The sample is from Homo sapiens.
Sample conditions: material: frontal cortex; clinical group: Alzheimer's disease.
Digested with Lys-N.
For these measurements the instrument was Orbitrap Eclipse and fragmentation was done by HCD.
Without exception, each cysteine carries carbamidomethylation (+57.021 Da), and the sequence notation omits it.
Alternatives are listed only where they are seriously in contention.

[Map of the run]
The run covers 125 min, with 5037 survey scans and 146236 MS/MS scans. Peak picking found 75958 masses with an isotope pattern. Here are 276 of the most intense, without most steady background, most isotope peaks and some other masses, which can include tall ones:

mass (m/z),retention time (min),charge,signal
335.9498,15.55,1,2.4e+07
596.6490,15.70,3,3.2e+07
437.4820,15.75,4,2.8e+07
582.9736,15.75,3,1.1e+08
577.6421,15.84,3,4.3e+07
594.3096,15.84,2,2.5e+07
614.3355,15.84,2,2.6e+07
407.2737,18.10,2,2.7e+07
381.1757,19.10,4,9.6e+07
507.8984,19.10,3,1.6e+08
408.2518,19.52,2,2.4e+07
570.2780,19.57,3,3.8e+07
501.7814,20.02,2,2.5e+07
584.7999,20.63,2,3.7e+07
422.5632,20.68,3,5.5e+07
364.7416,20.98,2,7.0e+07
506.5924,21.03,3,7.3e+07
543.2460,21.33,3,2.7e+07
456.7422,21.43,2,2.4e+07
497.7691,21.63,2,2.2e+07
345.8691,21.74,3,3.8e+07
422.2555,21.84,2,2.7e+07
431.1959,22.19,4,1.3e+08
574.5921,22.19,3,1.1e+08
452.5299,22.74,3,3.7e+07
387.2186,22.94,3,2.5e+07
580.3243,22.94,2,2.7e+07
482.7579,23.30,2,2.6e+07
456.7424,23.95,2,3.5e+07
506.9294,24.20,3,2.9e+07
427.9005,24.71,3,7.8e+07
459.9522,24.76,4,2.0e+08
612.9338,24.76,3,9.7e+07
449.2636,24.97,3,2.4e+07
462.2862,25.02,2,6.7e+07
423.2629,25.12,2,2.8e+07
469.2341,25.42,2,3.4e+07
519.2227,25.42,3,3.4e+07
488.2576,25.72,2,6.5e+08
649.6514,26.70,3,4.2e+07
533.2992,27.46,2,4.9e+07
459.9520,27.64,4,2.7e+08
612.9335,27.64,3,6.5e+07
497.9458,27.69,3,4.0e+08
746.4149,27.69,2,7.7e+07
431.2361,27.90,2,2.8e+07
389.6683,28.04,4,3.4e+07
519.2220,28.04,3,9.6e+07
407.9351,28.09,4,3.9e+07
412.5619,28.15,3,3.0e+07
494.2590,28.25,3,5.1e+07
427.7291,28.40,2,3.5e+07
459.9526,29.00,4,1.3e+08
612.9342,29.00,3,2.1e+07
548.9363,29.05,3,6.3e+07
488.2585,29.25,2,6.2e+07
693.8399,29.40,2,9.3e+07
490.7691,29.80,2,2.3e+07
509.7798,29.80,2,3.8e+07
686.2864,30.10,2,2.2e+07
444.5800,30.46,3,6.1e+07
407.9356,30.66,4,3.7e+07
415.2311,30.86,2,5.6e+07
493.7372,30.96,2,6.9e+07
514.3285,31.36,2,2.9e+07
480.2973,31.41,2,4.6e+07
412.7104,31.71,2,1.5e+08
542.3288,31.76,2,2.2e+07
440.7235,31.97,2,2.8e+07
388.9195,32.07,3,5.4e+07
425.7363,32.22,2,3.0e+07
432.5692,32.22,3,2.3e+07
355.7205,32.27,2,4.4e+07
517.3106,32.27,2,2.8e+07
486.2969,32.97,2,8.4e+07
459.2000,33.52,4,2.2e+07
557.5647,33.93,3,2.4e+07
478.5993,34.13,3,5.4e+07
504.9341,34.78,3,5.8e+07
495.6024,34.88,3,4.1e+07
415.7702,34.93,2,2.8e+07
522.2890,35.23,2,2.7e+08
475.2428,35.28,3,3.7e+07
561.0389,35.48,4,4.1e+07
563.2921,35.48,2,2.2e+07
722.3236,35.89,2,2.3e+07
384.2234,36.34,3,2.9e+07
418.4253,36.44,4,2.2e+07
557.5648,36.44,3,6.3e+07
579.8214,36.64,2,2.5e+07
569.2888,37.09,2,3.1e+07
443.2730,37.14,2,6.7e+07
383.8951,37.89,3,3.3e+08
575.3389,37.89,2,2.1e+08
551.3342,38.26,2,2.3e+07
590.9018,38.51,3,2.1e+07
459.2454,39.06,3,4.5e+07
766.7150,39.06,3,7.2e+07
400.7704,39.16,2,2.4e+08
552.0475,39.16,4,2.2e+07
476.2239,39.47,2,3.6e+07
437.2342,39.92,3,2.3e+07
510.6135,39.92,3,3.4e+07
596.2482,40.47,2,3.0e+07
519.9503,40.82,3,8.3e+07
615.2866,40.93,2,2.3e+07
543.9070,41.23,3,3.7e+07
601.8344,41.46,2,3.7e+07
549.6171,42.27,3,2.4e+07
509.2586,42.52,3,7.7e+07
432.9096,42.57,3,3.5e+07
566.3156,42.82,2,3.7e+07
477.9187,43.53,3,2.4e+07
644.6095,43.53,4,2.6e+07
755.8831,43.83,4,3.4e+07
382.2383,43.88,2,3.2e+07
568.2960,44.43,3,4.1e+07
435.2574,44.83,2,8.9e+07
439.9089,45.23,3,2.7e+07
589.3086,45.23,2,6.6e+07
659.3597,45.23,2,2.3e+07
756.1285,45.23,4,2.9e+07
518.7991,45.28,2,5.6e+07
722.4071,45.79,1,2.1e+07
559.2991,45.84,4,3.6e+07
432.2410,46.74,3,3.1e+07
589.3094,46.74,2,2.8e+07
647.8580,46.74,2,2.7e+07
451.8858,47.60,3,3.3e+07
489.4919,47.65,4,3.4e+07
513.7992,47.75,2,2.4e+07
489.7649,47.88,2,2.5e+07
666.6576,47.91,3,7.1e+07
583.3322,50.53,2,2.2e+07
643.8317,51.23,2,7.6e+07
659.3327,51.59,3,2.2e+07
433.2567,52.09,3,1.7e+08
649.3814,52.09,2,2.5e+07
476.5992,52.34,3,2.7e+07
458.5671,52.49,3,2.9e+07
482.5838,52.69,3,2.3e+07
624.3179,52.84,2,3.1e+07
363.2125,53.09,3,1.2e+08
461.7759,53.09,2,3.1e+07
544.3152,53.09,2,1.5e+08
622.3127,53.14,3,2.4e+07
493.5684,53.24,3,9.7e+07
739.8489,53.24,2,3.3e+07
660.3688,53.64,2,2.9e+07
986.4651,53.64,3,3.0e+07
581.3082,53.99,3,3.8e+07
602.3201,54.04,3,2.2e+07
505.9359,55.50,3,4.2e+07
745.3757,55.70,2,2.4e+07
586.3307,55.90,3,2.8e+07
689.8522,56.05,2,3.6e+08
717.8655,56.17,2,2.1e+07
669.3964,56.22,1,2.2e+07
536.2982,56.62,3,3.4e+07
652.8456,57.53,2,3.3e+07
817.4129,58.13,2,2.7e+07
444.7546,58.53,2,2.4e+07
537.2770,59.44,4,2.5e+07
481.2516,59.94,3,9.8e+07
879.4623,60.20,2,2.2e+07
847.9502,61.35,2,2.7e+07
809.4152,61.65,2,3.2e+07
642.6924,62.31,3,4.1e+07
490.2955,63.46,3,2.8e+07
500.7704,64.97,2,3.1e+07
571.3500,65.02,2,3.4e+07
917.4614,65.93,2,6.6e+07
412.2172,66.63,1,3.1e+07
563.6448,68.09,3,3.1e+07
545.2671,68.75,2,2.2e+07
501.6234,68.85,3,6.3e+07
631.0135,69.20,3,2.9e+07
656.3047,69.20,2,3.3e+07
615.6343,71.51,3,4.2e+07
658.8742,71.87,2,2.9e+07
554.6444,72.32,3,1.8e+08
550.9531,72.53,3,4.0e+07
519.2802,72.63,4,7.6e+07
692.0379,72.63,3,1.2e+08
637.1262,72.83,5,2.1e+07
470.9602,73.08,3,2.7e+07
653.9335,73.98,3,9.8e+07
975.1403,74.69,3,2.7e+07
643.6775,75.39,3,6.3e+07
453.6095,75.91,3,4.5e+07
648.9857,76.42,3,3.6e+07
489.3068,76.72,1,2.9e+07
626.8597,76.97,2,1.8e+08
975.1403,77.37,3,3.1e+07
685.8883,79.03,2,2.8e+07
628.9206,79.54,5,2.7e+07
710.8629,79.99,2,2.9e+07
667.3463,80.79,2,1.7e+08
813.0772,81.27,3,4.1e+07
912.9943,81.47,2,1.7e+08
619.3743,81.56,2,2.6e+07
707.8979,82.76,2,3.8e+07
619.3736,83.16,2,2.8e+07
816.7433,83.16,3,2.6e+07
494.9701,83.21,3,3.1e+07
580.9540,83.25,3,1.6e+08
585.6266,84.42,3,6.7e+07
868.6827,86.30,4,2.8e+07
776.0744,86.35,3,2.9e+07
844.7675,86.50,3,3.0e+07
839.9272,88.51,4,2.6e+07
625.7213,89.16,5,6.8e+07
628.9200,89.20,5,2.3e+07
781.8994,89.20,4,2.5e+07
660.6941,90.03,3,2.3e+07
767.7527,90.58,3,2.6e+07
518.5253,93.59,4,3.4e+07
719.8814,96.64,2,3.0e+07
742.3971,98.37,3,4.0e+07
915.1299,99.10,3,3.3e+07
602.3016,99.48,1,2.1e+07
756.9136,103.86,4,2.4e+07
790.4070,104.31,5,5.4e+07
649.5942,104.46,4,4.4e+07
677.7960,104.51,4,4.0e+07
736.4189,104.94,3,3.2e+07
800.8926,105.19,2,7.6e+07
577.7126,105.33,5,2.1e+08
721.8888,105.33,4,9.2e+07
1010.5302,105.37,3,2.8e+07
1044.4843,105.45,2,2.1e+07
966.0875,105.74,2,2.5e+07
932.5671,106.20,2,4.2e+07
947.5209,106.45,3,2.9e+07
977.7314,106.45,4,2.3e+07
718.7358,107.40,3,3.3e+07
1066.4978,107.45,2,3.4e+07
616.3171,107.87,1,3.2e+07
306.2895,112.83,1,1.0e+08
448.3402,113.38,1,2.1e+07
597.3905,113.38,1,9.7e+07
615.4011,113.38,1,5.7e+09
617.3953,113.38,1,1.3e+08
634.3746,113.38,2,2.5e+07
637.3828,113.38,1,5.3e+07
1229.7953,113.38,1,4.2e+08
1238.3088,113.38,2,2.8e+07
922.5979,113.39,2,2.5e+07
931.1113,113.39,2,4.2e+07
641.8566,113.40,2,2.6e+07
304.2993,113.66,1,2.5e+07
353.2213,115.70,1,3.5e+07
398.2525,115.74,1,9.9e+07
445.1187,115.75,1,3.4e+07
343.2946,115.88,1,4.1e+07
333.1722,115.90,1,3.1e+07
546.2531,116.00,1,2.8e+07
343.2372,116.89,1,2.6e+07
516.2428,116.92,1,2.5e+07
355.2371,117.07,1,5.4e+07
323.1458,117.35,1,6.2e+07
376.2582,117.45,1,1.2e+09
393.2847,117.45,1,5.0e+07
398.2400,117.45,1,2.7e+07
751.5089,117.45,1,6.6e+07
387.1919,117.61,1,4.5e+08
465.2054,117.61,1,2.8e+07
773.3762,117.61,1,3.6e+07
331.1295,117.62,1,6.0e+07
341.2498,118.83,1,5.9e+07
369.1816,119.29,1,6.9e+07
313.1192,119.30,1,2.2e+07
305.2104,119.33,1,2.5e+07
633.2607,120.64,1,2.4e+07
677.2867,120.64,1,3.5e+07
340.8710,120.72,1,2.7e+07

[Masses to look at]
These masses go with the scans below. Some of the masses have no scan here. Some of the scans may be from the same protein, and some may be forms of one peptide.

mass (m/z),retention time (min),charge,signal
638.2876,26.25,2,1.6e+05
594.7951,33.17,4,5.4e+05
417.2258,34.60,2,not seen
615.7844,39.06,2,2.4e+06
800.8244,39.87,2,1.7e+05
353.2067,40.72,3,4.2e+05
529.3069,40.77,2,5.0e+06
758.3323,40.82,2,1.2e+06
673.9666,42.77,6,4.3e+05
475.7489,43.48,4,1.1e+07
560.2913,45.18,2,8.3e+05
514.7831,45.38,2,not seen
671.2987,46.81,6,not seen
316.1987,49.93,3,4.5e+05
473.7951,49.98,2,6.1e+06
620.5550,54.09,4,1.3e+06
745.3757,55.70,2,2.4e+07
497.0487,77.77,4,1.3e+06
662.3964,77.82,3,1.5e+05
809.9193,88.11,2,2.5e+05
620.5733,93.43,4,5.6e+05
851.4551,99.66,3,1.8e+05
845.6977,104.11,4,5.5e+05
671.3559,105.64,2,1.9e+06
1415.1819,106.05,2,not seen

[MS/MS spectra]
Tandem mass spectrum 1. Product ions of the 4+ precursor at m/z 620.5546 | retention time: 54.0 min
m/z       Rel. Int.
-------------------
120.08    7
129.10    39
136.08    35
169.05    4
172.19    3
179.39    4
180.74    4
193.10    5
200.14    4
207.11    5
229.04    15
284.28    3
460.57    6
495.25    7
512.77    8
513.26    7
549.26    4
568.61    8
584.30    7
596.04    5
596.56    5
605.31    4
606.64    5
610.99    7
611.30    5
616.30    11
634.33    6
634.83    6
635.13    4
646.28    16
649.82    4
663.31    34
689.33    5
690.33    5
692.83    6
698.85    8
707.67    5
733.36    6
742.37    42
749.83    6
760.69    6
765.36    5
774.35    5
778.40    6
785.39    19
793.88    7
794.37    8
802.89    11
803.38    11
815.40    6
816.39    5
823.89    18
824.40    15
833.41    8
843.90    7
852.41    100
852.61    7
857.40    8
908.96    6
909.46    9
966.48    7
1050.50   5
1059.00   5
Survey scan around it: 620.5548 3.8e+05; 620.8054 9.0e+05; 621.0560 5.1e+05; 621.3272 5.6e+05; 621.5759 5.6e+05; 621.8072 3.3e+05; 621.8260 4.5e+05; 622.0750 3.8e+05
Identified fragments: imm(F) (120.08); imm(Y) (136.08); b2 (200.14); y12 3+ (495.25); y8 2+ (512.77); b5 (549.26); y14 3+ (568.61); precursor-NH3 4+ (616.30); y10 2+ (634.33); y10 2+ iso1 (634.83); b6-NH3 (646.28); b6 (663.31); y11-NH3 2+ (690.33); y11 2+ (698.85); y12-H2O 2+ (733.36); y12 2+ (742.37); y19 3+ (760.69); b8-H2O (815.40); b8-NH3 (816.39); y13 2+ (823.89); b8 (833.41); y14-NH3 2+ (843.90); y14 2+ (852.41); y15 2+ (908.96); y15 2+ iso1 (909.46); b18 2+ (1050.50); y18 2+ (1059.00)
Potential peptides:
  KAYGENIGYSEKDRFQGRFDV - 0.99

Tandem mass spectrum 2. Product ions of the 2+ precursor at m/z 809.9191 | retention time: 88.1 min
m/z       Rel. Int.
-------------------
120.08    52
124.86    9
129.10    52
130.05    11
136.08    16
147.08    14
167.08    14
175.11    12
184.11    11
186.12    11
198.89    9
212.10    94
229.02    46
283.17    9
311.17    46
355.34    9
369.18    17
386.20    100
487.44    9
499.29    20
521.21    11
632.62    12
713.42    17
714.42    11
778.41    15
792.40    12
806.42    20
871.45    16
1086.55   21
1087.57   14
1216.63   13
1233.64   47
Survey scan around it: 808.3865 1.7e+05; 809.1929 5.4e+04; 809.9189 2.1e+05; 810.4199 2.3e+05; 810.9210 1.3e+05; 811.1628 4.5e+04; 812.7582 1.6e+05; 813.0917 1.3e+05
Identified fragments: imm(F) (120.08); y2 (175.11); internal PNV (311.17); y4-NH3 (369.18); y4 (386.20); b5 (499.29); b7 (713.42); b11 (1086.55); b12 (1233.64)
Potential peptides:
  KDGVVTIGCVGFPNVG - 0.90

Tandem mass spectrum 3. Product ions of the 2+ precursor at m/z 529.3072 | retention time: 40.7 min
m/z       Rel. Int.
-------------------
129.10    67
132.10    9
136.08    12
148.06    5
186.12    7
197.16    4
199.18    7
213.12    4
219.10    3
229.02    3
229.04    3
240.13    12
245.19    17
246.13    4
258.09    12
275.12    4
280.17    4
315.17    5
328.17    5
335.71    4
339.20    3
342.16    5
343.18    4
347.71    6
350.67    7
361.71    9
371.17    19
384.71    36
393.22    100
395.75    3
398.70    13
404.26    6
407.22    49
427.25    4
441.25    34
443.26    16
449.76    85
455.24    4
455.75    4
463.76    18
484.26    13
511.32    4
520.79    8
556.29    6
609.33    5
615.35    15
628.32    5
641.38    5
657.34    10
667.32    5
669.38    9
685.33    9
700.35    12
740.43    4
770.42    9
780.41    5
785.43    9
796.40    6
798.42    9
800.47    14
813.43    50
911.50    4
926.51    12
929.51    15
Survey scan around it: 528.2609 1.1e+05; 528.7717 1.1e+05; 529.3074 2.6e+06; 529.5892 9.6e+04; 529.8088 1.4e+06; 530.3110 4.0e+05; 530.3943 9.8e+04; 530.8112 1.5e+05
Identified fragments: y1 (132.10); b2-H2O (240.13); y2 (245.19); b3 (315.17); b6-NH3 2+ (342.16); b6 2+ (350.67); internal PCI (371.17); b7-NH3 2+ (398.70); b7 2+ (407.22); b4 (443.26); b8-NH3 2+ (455.24); b8 2+ (463.76); internal PCII (484.26); precursor-NH3 2+ (520.79); y5 (615.35); b6 (700.35); a7 (785.43); b7-NH3 (796.40); y7 (800.47); b7 (813.43); y8-H2O (911.50); b8 (926.51); y8 (929.51)
Potential peptides:
  KEGKPCIII - 0.99

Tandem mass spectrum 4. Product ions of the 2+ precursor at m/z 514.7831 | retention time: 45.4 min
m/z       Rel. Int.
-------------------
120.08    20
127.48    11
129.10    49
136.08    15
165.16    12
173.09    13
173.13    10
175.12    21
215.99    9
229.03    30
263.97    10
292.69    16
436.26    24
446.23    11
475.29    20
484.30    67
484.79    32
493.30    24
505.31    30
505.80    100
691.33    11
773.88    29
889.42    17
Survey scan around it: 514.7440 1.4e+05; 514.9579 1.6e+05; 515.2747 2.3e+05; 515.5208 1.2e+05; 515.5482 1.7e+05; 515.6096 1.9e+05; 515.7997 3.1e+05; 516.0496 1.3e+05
Identified fragments: none
Potential peptides: not identified

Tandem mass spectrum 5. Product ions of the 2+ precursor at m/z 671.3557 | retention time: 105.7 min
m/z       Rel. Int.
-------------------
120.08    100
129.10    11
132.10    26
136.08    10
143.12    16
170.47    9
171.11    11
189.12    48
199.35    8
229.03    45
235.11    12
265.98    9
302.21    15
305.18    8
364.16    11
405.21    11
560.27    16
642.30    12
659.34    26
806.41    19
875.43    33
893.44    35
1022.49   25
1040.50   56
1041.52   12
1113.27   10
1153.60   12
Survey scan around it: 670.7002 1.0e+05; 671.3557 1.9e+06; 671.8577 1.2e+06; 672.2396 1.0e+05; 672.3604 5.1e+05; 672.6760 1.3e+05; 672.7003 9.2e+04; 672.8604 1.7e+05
Identified fragments: imm(F) (120.08); y1 (132.10); y2-H2O (171.11); y2 (189.12); internal FS (235.11); y3 (302.21); internal SFLG (405.21); b5 (560.27); b6 (659.34); b7 (806.41); b8-H2O (875.43); b8 (893.44); b9-H2O (1022.49); b9 (1040.50); b10 (1153.60)
Potential peptides:
  KESNTVFSFLGL - 0.99

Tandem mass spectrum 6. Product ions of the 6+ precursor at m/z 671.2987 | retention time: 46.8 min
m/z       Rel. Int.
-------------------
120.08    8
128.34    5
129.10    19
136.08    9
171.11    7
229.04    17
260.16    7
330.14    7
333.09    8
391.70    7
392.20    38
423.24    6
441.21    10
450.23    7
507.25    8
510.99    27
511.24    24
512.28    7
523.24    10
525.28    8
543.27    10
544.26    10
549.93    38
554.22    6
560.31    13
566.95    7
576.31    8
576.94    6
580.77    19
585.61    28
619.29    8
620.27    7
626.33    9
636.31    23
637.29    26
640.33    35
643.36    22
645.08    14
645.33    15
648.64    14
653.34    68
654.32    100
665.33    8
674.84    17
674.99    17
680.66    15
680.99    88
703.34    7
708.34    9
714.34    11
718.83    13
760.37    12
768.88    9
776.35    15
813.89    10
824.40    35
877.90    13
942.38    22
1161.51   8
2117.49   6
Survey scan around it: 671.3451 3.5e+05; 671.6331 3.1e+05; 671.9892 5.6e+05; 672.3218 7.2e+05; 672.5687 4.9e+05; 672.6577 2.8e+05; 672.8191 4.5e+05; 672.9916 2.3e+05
Identified fragments: imm(F) (120.08); internal DCG (333.09); y6 2+ (392.20); y8 2+ (523.24); y13 3+ (544.26); b10 2+ (580.77); y16 3+ (648.64); b11 2+ (654.32); y17 3+ (680.99); b12 2+ (718.83); b13 2+ (776.35); b16 2+ (942.38)
Potential peptides:
  KDSAQRDDMIFEDCGDVPSEPKERGDFN(deam)HERGER - 0.85

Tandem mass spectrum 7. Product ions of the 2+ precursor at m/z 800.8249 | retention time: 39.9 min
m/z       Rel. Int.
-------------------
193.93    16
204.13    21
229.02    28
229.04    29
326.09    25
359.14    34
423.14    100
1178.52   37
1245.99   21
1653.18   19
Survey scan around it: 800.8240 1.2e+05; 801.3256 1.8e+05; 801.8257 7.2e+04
Identified fragments: y2 (326.09); y3-CH4SO (359.14); y3 (423.14); b9 (1178.52)
Potential peptides:
  KEFCQQEVEPM(ox)C - 0.60

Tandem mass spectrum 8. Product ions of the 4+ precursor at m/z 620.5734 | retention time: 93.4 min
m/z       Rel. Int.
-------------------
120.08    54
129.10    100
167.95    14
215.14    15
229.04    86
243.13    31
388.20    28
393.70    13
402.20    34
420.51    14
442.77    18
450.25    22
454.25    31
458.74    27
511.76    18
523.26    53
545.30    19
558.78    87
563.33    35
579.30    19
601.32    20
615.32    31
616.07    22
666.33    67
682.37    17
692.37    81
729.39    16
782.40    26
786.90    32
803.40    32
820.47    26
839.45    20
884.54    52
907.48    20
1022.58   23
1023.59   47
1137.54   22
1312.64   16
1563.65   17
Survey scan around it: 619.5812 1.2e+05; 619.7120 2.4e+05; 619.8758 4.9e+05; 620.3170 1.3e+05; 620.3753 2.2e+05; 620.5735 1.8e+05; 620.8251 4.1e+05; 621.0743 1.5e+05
Identified fragments: imm(F) (120.08); internal LE-CO (215.14); internal LE (243.13); b7 2+ (402.20); y3 (450.25); y7 2+ (454.25); b8 2+ (458.74); y8 2+ (511.76); b9 2+ (523.26); b10 2+ (558.78); y4 (563.33); b5 (579.30); b11 2+ (615.32); precursor-H2O 4+ (616.07); b6 (666.33); y11 2+ (682.37); y5 (692.37); b13 2+ (729.39); y13 2+ (782.40); b14 2+ (786.90); b7 (803.40); y6 (820.47); y7 (907.48); y9 (1137.54)
Potential peptides:
  RAFGFSHLEALLDDSKELQRF - 0.99

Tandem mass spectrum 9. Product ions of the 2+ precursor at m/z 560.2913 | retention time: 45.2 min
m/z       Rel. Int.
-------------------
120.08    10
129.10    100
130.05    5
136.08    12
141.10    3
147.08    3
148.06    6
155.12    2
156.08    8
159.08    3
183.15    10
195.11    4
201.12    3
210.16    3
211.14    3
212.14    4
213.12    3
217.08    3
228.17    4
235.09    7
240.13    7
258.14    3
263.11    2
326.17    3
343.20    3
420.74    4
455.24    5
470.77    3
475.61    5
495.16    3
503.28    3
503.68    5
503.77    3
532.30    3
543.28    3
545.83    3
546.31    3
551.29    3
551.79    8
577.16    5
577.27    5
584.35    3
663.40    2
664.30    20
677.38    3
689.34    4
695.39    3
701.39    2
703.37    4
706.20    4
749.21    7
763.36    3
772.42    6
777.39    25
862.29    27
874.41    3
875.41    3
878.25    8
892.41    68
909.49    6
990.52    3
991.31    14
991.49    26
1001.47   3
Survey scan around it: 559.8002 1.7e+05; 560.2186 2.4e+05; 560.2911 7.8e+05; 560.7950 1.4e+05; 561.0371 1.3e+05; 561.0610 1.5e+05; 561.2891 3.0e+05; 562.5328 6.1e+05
Identified fragments: y1-H2O (130.05); y1 (148.06); b2-H2O (210.16); b2-NH3 (211.14); b2 (228.17); b3-NH3 (326.17); b3 (343.20); y4 (577.27); y5 (664.30); y6 (777.39); y7 (892.41); y8 (991.49)
Potential peptides:
  KVDLSSWRE - 0.99

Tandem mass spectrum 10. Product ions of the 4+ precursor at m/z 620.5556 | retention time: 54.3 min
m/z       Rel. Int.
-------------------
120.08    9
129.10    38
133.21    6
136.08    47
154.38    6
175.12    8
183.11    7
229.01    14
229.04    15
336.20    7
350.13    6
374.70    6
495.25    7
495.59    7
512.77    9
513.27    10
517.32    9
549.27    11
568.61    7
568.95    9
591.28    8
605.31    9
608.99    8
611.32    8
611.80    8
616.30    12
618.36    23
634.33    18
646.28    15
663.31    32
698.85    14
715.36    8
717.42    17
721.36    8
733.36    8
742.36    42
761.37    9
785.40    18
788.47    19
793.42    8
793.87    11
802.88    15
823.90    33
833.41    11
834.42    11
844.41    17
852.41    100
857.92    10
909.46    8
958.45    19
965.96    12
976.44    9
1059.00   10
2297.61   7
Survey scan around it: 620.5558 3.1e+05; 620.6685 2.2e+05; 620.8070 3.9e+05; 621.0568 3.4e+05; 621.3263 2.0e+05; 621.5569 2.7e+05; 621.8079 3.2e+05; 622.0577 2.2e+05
The same precursor as scan 1 and at about the same time. Shared peaks include scan 1's y10 2+, y11 2+, y12 2+, y12 3+, y13 2+, y14 2+, y14 3+ and y18 2+.
Identified fragments: imm(F) (120.08); imm(Y) (136.08); b2-NH3 (183.11); y12 3+ (495.25); y12 3+ iso1 (495.59); y8 2+ (512.77); y8 2+ iso1 (513.27); b5 (549.27); y14 3+ (568.61); y14 3+ iso1 (568.95); precursor-NH3 4+ (616.30); y10 2+ (634.33); b6-NH3 (646.28); b6 (663.31); y11 2+ (698.85); y6 (721.36); y12-H2O 2+ (733.36); y12 2+ (742.36); y13 2+ (823.90); b8 (833.41); b8 iso1 (834.42); y14 2+ (852.41); y18 2+ (1059.00)
Potential peptides:
  KAYGENIGYSEKDRFQGRFDV - 0.99

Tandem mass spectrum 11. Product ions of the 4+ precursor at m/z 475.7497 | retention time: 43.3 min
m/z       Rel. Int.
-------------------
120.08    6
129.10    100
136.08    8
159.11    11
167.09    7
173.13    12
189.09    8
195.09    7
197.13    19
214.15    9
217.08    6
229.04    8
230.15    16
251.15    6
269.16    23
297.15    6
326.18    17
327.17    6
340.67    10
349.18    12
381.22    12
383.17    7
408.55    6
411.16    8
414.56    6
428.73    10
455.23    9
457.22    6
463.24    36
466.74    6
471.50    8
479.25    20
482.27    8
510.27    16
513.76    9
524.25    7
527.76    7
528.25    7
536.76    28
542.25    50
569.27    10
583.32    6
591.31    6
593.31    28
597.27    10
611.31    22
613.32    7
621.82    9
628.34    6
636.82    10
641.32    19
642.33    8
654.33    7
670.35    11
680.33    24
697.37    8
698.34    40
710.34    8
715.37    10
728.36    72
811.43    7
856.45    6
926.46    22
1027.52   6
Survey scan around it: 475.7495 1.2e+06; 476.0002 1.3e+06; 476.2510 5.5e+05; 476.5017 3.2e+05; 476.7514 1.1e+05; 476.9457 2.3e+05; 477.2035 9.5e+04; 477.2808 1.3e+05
Identified fragments: b4 2+ (214.15); y2-H2O (251.15); y2 (269.16); y7 2+ (428.73); precursor-NH3 4+ (471.50); b10-H2O 2+ (513.76); y9-H2O 2+ (527.76); y9-NH3 2+ (528.25); y9 2+ (536.76); y16 3+ (591.31); y12 2+ (680.33); b8-NH3 (811.43); y7 (856.45); b10-NH3 (1027.52)
Potential peptides:
  KAVKNSAESEGM(ox)RRAHI - 0.90
Another precursor seems to contribute: QIRETSLDTKSVSEGHL, charge 4, m/z 475.75; its peaks: y3 (326.18); y4 (455.23); y5 (542.25); b5 (628.34); y6 (641.32); b6 (715.37); y7 (728.36)

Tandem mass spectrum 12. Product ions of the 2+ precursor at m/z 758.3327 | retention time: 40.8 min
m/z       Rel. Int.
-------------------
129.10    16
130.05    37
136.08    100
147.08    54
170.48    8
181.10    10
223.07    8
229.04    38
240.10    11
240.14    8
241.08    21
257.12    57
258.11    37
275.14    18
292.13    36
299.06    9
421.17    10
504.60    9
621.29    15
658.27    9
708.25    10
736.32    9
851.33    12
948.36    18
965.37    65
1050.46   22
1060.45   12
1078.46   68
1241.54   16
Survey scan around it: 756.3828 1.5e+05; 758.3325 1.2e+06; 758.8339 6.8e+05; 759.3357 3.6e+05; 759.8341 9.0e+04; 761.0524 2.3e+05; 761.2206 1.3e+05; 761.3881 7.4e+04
Identified fragments: y1-NH3 (130.05); imm(Y) (136.08); y1 (147.08); b2-H2O (240.14); y2-H2O (257.12); y2-NH3 (258.11); y2 (275.14); y3-NH3 (421.17); b5 (621.29); b6 (736.32); b7 (851.33); b8-NH3 (948.36); b8 (965.37); b9-H2O (1060.45); b9 (1078.46); b10 (1241.54)
Potential peptides:
  KEYAEDDNIYQQ - 0.99

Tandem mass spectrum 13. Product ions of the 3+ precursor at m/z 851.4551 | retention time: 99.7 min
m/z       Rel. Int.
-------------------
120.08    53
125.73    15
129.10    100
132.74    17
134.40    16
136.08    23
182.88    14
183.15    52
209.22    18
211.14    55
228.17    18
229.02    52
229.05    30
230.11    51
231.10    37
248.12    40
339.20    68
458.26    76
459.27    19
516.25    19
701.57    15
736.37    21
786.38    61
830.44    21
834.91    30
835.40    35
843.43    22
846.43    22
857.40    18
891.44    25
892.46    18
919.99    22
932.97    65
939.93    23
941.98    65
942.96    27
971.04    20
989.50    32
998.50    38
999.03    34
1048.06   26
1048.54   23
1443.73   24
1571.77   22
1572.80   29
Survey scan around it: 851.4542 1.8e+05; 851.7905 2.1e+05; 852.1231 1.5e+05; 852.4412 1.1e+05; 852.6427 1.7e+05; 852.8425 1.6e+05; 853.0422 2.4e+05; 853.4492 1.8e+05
Identified fragments: imm(F) (120.08); imm(Y) (136.08); internal PL-CO (183.15); internal PL (211.14); y2-H2O (230.11); y2-NH3 (231.10); y2 (248.12); internal PIQ (339.20); y4 (458.26); b13 2+ (786.38); b14 2+ (834.91); b15 2+ (891.44); b16-H2O 2+ (932.97); b16 2+ (941.98); b17-H2O 2+ (989.50); b17 2+ (998.50); b18 2+ (1048.06); b13 (1571.77)
Potential peptides:
  KYNFNNRGSLTFEPLTLVPIQT - 0.90

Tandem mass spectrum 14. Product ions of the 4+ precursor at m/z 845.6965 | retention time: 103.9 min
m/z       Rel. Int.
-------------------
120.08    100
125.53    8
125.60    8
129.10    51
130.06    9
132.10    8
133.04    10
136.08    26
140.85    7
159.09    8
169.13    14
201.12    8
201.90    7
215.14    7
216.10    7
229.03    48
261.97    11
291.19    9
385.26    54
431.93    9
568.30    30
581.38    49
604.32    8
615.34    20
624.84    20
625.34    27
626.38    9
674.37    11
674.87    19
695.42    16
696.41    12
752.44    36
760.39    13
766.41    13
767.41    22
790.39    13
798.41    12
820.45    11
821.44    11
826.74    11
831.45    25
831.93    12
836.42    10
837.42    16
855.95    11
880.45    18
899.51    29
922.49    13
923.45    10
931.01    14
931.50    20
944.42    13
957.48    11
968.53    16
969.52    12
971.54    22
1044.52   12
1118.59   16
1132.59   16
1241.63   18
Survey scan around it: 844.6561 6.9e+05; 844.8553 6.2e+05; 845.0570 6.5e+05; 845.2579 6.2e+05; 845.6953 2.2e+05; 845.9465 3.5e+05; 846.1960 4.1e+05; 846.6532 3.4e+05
Identified fragments: imm(F) (120.08); y1 (132.10); imm(C(cam)) (133.04); imm(Y) (136.08); y5 2+ (291.19); y3 (385.26); b10 2+ (568.30); y5 (581.38); b11 2+ (624.84); b11 2+ iso1 (625.34); b12 2+ (674.37); y6 (695.42); y7 (752.44); y13 2+ (760.39); y8 (899.51); b17-NH3 2+ (922.49); b17 2+ (931.01)
Potential peptides:
  KARFPAETYALVGQQVTLECFAFGNPVPRI - 0.90

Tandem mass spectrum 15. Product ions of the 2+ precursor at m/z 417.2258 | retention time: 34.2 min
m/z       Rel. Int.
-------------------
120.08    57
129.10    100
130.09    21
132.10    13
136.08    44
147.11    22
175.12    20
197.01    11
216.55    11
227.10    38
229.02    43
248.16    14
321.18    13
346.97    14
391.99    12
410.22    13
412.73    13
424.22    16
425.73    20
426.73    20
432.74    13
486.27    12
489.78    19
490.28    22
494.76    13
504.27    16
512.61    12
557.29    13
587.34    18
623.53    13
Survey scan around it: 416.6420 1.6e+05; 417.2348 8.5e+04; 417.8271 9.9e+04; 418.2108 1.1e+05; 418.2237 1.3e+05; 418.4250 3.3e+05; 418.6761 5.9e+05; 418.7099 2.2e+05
Identified fragments: none
Potential peptides: none found

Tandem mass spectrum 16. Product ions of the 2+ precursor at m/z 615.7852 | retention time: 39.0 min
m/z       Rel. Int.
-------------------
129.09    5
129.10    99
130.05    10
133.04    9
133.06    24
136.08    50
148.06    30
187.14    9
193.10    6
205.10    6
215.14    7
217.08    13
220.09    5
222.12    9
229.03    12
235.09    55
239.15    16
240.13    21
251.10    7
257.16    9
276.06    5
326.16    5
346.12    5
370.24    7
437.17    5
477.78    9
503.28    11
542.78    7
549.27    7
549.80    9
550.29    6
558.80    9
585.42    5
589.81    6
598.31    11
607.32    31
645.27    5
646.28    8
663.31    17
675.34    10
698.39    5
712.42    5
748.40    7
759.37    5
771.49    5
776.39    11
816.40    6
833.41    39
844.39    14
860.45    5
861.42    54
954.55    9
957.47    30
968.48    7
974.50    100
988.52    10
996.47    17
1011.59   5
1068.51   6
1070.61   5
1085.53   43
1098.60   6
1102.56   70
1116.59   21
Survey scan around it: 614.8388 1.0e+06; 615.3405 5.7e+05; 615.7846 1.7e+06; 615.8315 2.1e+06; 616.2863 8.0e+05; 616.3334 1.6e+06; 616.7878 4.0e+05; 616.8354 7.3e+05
Relative to scan 1, this peptide measures about 1248.63 Da lighter. The peaks in common include that scan's b5, b6 and b8.
Identified fragments: y1-H2O (130.05); imm(Y) (136.08); y1 (148.06); y2-H2O (217.08); y2 (235.09); y4-H2O (437.17); b5 (549.27); b6-NH3 (646.28); b6 (663.31); a7 (748.40); b7 (776.39); b8 (833.41); a9 (968.48); b9 (996.47)
Potential peptides:
  KAYGENIGYSE - 0.98
Another precursor seems to contribute: KQIWRIEGSN, charge 2, m/z 615.83; its peaks: y1 (133.06); y2 (220.09); b2 (257.16); b3 (370.24); y6 (675.34); b5 (712.42); y7 (861.42); b7 (954.55); y8 (974.50); b9 (1098.60); y9 (1102.56)

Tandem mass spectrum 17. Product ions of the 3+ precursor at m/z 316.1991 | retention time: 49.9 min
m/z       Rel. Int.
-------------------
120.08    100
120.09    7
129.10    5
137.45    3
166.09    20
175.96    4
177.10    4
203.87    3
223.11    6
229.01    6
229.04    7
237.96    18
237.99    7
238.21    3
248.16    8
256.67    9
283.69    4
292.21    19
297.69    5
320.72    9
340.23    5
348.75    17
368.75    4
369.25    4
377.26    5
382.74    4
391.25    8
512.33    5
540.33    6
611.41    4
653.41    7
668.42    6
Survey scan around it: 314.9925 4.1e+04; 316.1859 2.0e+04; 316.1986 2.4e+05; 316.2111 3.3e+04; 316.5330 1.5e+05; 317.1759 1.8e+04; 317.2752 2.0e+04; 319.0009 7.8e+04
Identified fragments: imm(F) (120.08); y1 (166.09); y2 (223.11); b4-NH3 2+ (248.16); b4 2+ (256.67); b5-NH3 2+ (297.69); b7-NH3 2+ (382.74); b7 2+ (391.25); b4 (512.33); b5 (611.41)
Potential peptides:
  KLNRVLGF - 0.99

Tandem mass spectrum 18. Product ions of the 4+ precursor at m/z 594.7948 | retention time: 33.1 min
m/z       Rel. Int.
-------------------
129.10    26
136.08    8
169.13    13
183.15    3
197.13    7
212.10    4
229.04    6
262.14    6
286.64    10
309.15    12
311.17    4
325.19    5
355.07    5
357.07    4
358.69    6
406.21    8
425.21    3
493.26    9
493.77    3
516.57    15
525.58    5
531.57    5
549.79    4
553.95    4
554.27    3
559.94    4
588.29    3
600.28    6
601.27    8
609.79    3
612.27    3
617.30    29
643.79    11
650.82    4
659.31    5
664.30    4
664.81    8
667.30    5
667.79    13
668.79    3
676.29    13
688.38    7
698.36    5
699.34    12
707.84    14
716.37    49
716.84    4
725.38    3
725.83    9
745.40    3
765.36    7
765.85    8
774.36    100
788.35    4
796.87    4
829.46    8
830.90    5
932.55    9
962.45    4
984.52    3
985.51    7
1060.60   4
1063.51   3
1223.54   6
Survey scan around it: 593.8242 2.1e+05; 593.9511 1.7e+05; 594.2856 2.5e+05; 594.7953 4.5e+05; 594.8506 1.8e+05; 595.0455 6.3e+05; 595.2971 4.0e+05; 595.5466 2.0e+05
Identified fragments: imm(Y) (136.08); internal PV-CO (169.13); internal PV (197.13); internal NP (212.10); y2 (262.14); b5 2+ (309.15); internal PNV (311.17); internal PVQ (325.19); b6 2+ (358.69); b3 (406.21); internal NPNV (425.21); y13 3+ (516.57); y14 3+ (554.27); b5-NH3 (600.28); y10 2+ (612.27); b5 (617.30); y11-H2O 2+ (667.30); y11-NH3 2+ (667.79); y11 2+ (676.29); a6 (688.38); b6-H2O (698.36); b6-NH3 (699.34); b6 (716.37); y12-H2O 2+ (716.84); y12 2+ (725.83); y13-H2O 2+ (765.36); y13-NH3 2+ (765.85); y13 2+ (774.36); b7 (829.46); y14 2+ (830.90); y8 (962.45); y9 (1063.51); y10 (1223.54)
Potential peptides:
  KYNPNVLPVQCTGKRDEDKD - 0.99

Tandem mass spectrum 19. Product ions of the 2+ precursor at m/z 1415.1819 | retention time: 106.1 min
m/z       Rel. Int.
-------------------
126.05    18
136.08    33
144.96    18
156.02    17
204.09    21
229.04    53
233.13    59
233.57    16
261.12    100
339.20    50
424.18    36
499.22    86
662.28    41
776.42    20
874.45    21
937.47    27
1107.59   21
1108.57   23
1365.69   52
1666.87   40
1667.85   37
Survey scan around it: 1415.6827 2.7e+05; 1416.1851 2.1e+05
Identified fragments: imm(Y) (136.08); internal PLQ (339.20); y4 (499.22); y5 (662.28); b8 (937.47); b10 (1107.59); b13 (1365.69)
Potential peptides:
  KVGNVEYFGLGNSPGFPLQYYPYYG - 0.60

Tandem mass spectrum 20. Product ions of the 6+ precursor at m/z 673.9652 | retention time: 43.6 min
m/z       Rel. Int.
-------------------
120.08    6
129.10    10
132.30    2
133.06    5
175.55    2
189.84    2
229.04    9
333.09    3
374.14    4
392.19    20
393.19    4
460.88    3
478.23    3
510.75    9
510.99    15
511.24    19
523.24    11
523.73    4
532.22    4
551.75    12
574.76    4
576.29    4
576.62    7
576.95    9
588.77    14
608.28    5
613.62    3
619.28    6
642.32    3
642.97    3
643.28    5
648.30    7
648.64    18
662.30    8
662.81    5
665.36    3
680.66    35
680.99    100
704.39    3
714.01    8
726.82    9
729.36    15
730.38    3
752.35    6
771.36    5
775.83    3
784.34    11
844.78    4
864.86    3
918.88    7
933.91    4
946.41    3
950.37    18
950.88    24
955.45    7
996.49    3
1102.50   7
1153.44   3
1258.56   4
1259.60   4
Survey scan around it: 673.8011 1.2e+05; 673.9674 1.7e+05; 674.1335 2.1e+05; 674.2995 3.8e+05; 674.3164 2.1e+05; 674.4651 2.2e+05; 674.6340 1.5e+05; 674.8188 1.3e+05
Relative to scan 6, this peptide measures about 16.00 Da heavier. Recurring here: scan 6's y6 2+, y8 2+, y16 3+ and y17 3+. Shifted by that mass, divided by the ion's charge: that scan's b10 2+ to 588.77, b12 2+ to 726.82, b13 2+ to 784.34, b16 2+ to 950.37.
Identified fragments: imm(F) (120.08); internal DCG (333.09); y6 2+ (392.19); y8 2+ (523.24); b9 2+ (532.22); y14 3+ (576.62); y14 3+ iso1 (576.95); b10 2+ (588.77); y16 3+ (648.64); b11 2+ (662.30); y17 3+ (680.99); y18 3+ (714.01); b12 2+ (726.82); y19 3+ (752.35); y20 3+ (771.36); b13-NH3 2+ (775.83); b13 2+ (784.34); b16 2+ (950.37); b16 2+ iso1 (950.88); b11-CH4SO (1259.60)
Potential peptides:
  KDSAQRDDM(ox)IFEDCGDVPSEPKERGDFN(deam)HERGER - 0.85

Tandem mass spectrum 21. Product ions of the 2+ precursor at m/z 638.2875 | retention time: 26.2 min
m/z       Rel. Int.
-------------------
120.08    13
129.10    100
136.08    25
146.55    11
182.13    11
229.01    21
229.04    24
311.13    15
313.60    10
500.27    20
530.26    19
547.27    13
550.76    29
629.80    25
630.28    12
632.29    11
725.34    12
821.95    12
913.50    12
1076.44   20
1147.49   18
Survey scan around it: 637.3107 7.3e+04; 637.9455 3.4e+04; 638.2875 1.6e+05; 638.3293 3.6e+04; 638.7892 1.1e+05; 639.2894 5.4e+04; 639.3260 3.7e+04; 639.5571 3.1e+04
Identified fragments: imm(F) (120.08); imm(Y) (136.08); b2-H2O (182.13); y2 (311.13); b6 (530.26); y9 (1076.44); y10 (1147.49)
Potential peptides:
  KAAGSDKFCYE - 0.90

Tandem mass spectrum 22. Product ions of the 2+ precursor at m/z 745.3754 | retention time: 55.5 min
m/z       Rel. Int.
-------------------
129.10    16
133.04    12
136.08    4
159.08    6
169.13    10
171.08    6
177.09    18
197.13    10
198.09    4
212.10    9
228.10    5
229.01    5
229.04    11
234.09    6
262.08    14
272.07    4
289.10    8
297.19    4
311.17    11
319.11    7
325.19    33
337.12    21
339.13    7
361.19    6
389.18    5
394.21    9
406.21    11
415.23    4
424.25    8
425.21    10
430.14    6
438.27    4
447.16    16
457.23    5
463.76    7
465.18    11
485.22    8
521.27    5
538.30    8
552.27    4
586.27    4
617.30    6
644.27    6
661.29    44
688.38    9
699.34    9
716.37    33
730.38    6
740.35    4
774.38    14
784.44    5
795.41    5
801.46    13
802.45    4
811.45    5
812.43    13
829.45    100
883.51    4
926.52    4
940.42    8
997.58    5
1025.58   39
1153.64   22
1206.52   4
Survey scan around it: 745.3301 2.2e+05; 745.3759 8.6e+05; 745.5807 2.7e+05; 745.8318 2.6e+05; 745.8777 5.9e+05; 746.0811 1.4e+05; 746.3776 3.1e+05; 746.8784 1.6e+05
Against scan 18, this peptide measures about 886.41 Da lighter. Shared peaks include scan 18's b3, b5, b6 and b7.
Identified fragments: imm(C(cam)) (133.04); imm(Y) (136.08); y2-H2O (159.08); internal PV-CO (169.13); y2 (177.09); internal PV (197.13); internal NP (212.10); internal CT-CO (234.09); internal CT (262.08); internal QC (289.10); internal PNV (311.17); y3-H2O (319.11); internal PVQ (325.19); y3 (337.12); b3-NH3 (389.18); b3 (406.21); b7 2+ (415.23); internal PNVL (424.25); internal NPNV (425.21); internal LPVQ (438.27); y4-H2O (447.16); b8 2+ (463.76); y4 (465.18); internal PVQC (485.22); internal PVQCT (586.27); b5 (617.30); y6-NH3 (644.27); y6 (661.29); a6 (688.38); b6-NH3 (699.34); b6 (716.37); y7 (774.38); a7 (801.46); b7-H2O (811.45); b7-NH3 (812.43); b7 (829.45); a9 (997.58); b9 (1025.58); b10 (1153.64)
Potential peptides:
  KYNPNVLPVQCTG - 0.99

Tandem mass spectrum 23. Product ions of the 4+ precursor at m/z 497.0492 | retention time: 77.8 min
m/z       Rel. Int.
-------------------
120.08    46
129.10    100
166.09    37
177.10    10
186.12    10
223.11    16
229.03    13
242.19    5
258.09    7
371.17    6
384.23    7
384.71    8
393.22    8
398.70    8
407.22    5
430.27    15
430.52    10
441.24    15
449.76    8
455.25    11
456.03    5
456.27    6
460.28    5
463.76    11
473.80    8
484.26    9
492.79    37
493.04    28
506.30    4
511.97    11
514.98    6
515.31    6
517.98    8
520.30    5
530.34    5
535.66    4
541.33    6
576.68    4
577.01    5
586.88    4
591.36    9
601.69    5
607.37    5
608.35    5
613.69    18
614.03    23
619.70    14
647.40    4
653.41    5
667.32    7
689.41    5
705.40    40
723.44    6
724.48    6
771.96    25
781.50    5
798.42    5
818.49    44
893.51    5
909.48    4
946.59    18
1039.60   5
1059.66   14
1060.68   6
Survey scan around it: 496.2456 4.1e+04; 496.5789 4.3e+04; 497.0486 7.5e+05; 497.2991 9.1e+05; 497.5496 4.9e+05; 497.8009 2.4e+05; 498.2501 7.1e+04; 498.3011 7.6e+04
Relative to scan 3, the neutral mass is about 927.57 Da heavier. Shared peaks include that scan's b7 2+ and b8 2+. Moved by the same mass: that scan's y1 to 1059.66 (y9 here).
Identified fragments: imm(F) (120.08); y1 (166.09); internal GK (186.12); y2 (223.11); internal IK (242.19); internal PC (258.09); internal PCI (371.17); b7-NH3 2+ (398.70); b7 2+ (407.22); b8-NH3 2+ (455.25); b8 2+ (463.76); y8 2+ (473.80); internal PCII (484.26); precursor-NH3 4+ (492.79); precursor-NH3 4+ iso1 (493.04); y13 3+ (514.98); y13 3+ iso1 (515.31); b9 2+ (520.30); y9 2+ (530.34); y15 3+ (576.68); y15 3+ iso1 (577.01); y10 2+ (586.88); y5 (591.36); b16 3+ (607.37); y16 3+ (619.70); y6 (705.40); y12 2+ (723.44); y13 2+ (771.96); y7 (818.49); b8-NH3 (909.48); y8 (946.59); b9 (1039.60); y9 (1059.66)
Potential peptides:
  KEGKPCIIIKLNRVLGF - 0.99

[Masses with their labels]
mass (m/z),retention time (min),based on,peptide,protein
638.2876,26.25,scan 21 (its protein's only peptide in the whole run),KAAGSDKFCYE,ADAM23 (rests on one peptide)
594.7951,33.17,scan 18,KYNPNVLPVQCTGKRDEDKD,ATP1B1
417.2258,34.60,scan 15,unknown,-
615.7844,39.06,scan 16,KAYGENIGYSE,ATP1B1
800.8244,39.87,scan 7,KEFCQQEVEPM(ox)C (uncertain),"OTUB1, if the peptide is right"
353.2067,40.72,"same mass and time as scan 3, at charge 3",KEGKPCIII,ATP1B1
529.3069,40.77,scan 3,KEGKPCIII,ATP1B1
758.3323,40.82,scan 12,KEYAEDDNIYQQ,OTUB1
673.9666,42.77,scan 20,KDSAQRDDM(ox)IFEDCGDVPSEPKERGDFN(deam)HERGER,ATP1B1
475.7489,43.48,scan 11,KAVKNSAESEGM(ox)RRAHI,XPNPEP1
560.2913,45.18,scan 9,KVDLSSWRE,GNL1
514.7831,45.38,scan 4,unknown,-
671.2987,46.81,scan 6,KDSAQRDDMIFEDCGDVPSEPKERGDFN(deam)HERGER,ATP1B1
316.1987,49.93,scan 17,KLNRVLGF,ATP1B1
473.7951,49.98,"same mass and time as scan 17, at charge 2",KLNRVLGF,ATP1B1
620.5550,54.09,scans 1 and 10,KAYGENIGYSEKDRFQGRFDV,ATP1B1
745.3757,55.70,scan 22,KYNPNVLPVQCTG,ATP1B1
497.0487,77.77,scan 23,KEGKPCIIIKLNRVLGF,ATP1B1
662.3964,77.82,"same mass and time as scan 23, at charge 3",KEGKPCIIIKLNRVLGF,ATP1B1
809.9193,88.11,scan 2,KDGVVTIGCVGFPNVG,GNL1
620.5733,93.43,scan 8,RAFGFSHLEALLDDSKELQRF,OTUB1
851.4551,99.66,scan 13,KYNFNNRGSLTFEPLTLVPIQT,XPNPEP1
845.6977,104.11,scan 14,KARFPAETYALVGQQVTLECFAFGNPVPRI,CNTN2
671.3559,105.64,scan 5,KESNTVFSFLGL,SH3BGRL2
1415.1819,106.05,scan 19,KVGNVEYFGLGNSPGFPLQYYPYYG (uncertain),"ATP1B1, if the peptide is right"

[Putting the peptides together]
- Scans 1, 3, 6, 10, 16, 17, 18, 20, 22 and 23: 8 peptides of Sodium/potassium-transporting ATPase subunit beta-1 (ATP1B1, P05026). These scans cover residues 113-146, 170-186, 203-222 and 277-297 of its 303 residues. Scan 19 may belong here too.
- Scans 2 and 9: 2 peptides of Guanine nucleotide-binding protein-like 1 (GNL1, P36915). These scans cover residues 301-309 and 357-372 of its 607 residues.
- Scans 8 and 12: 2 peptides of Ubiquitin thioesterase OTUB1 (OTUB1, Q96FW1). These scans cover residues 59-70 and 94-114 of its 271 residues. Scan 7 may belong here too.
- Scans 11 and 13: 2 peptides of Xaa-Pro aminopeptidase 1 (XPNPEP1, Q9NQW7). These scans cover residues 319-335 and 548-569 of its 623 residues.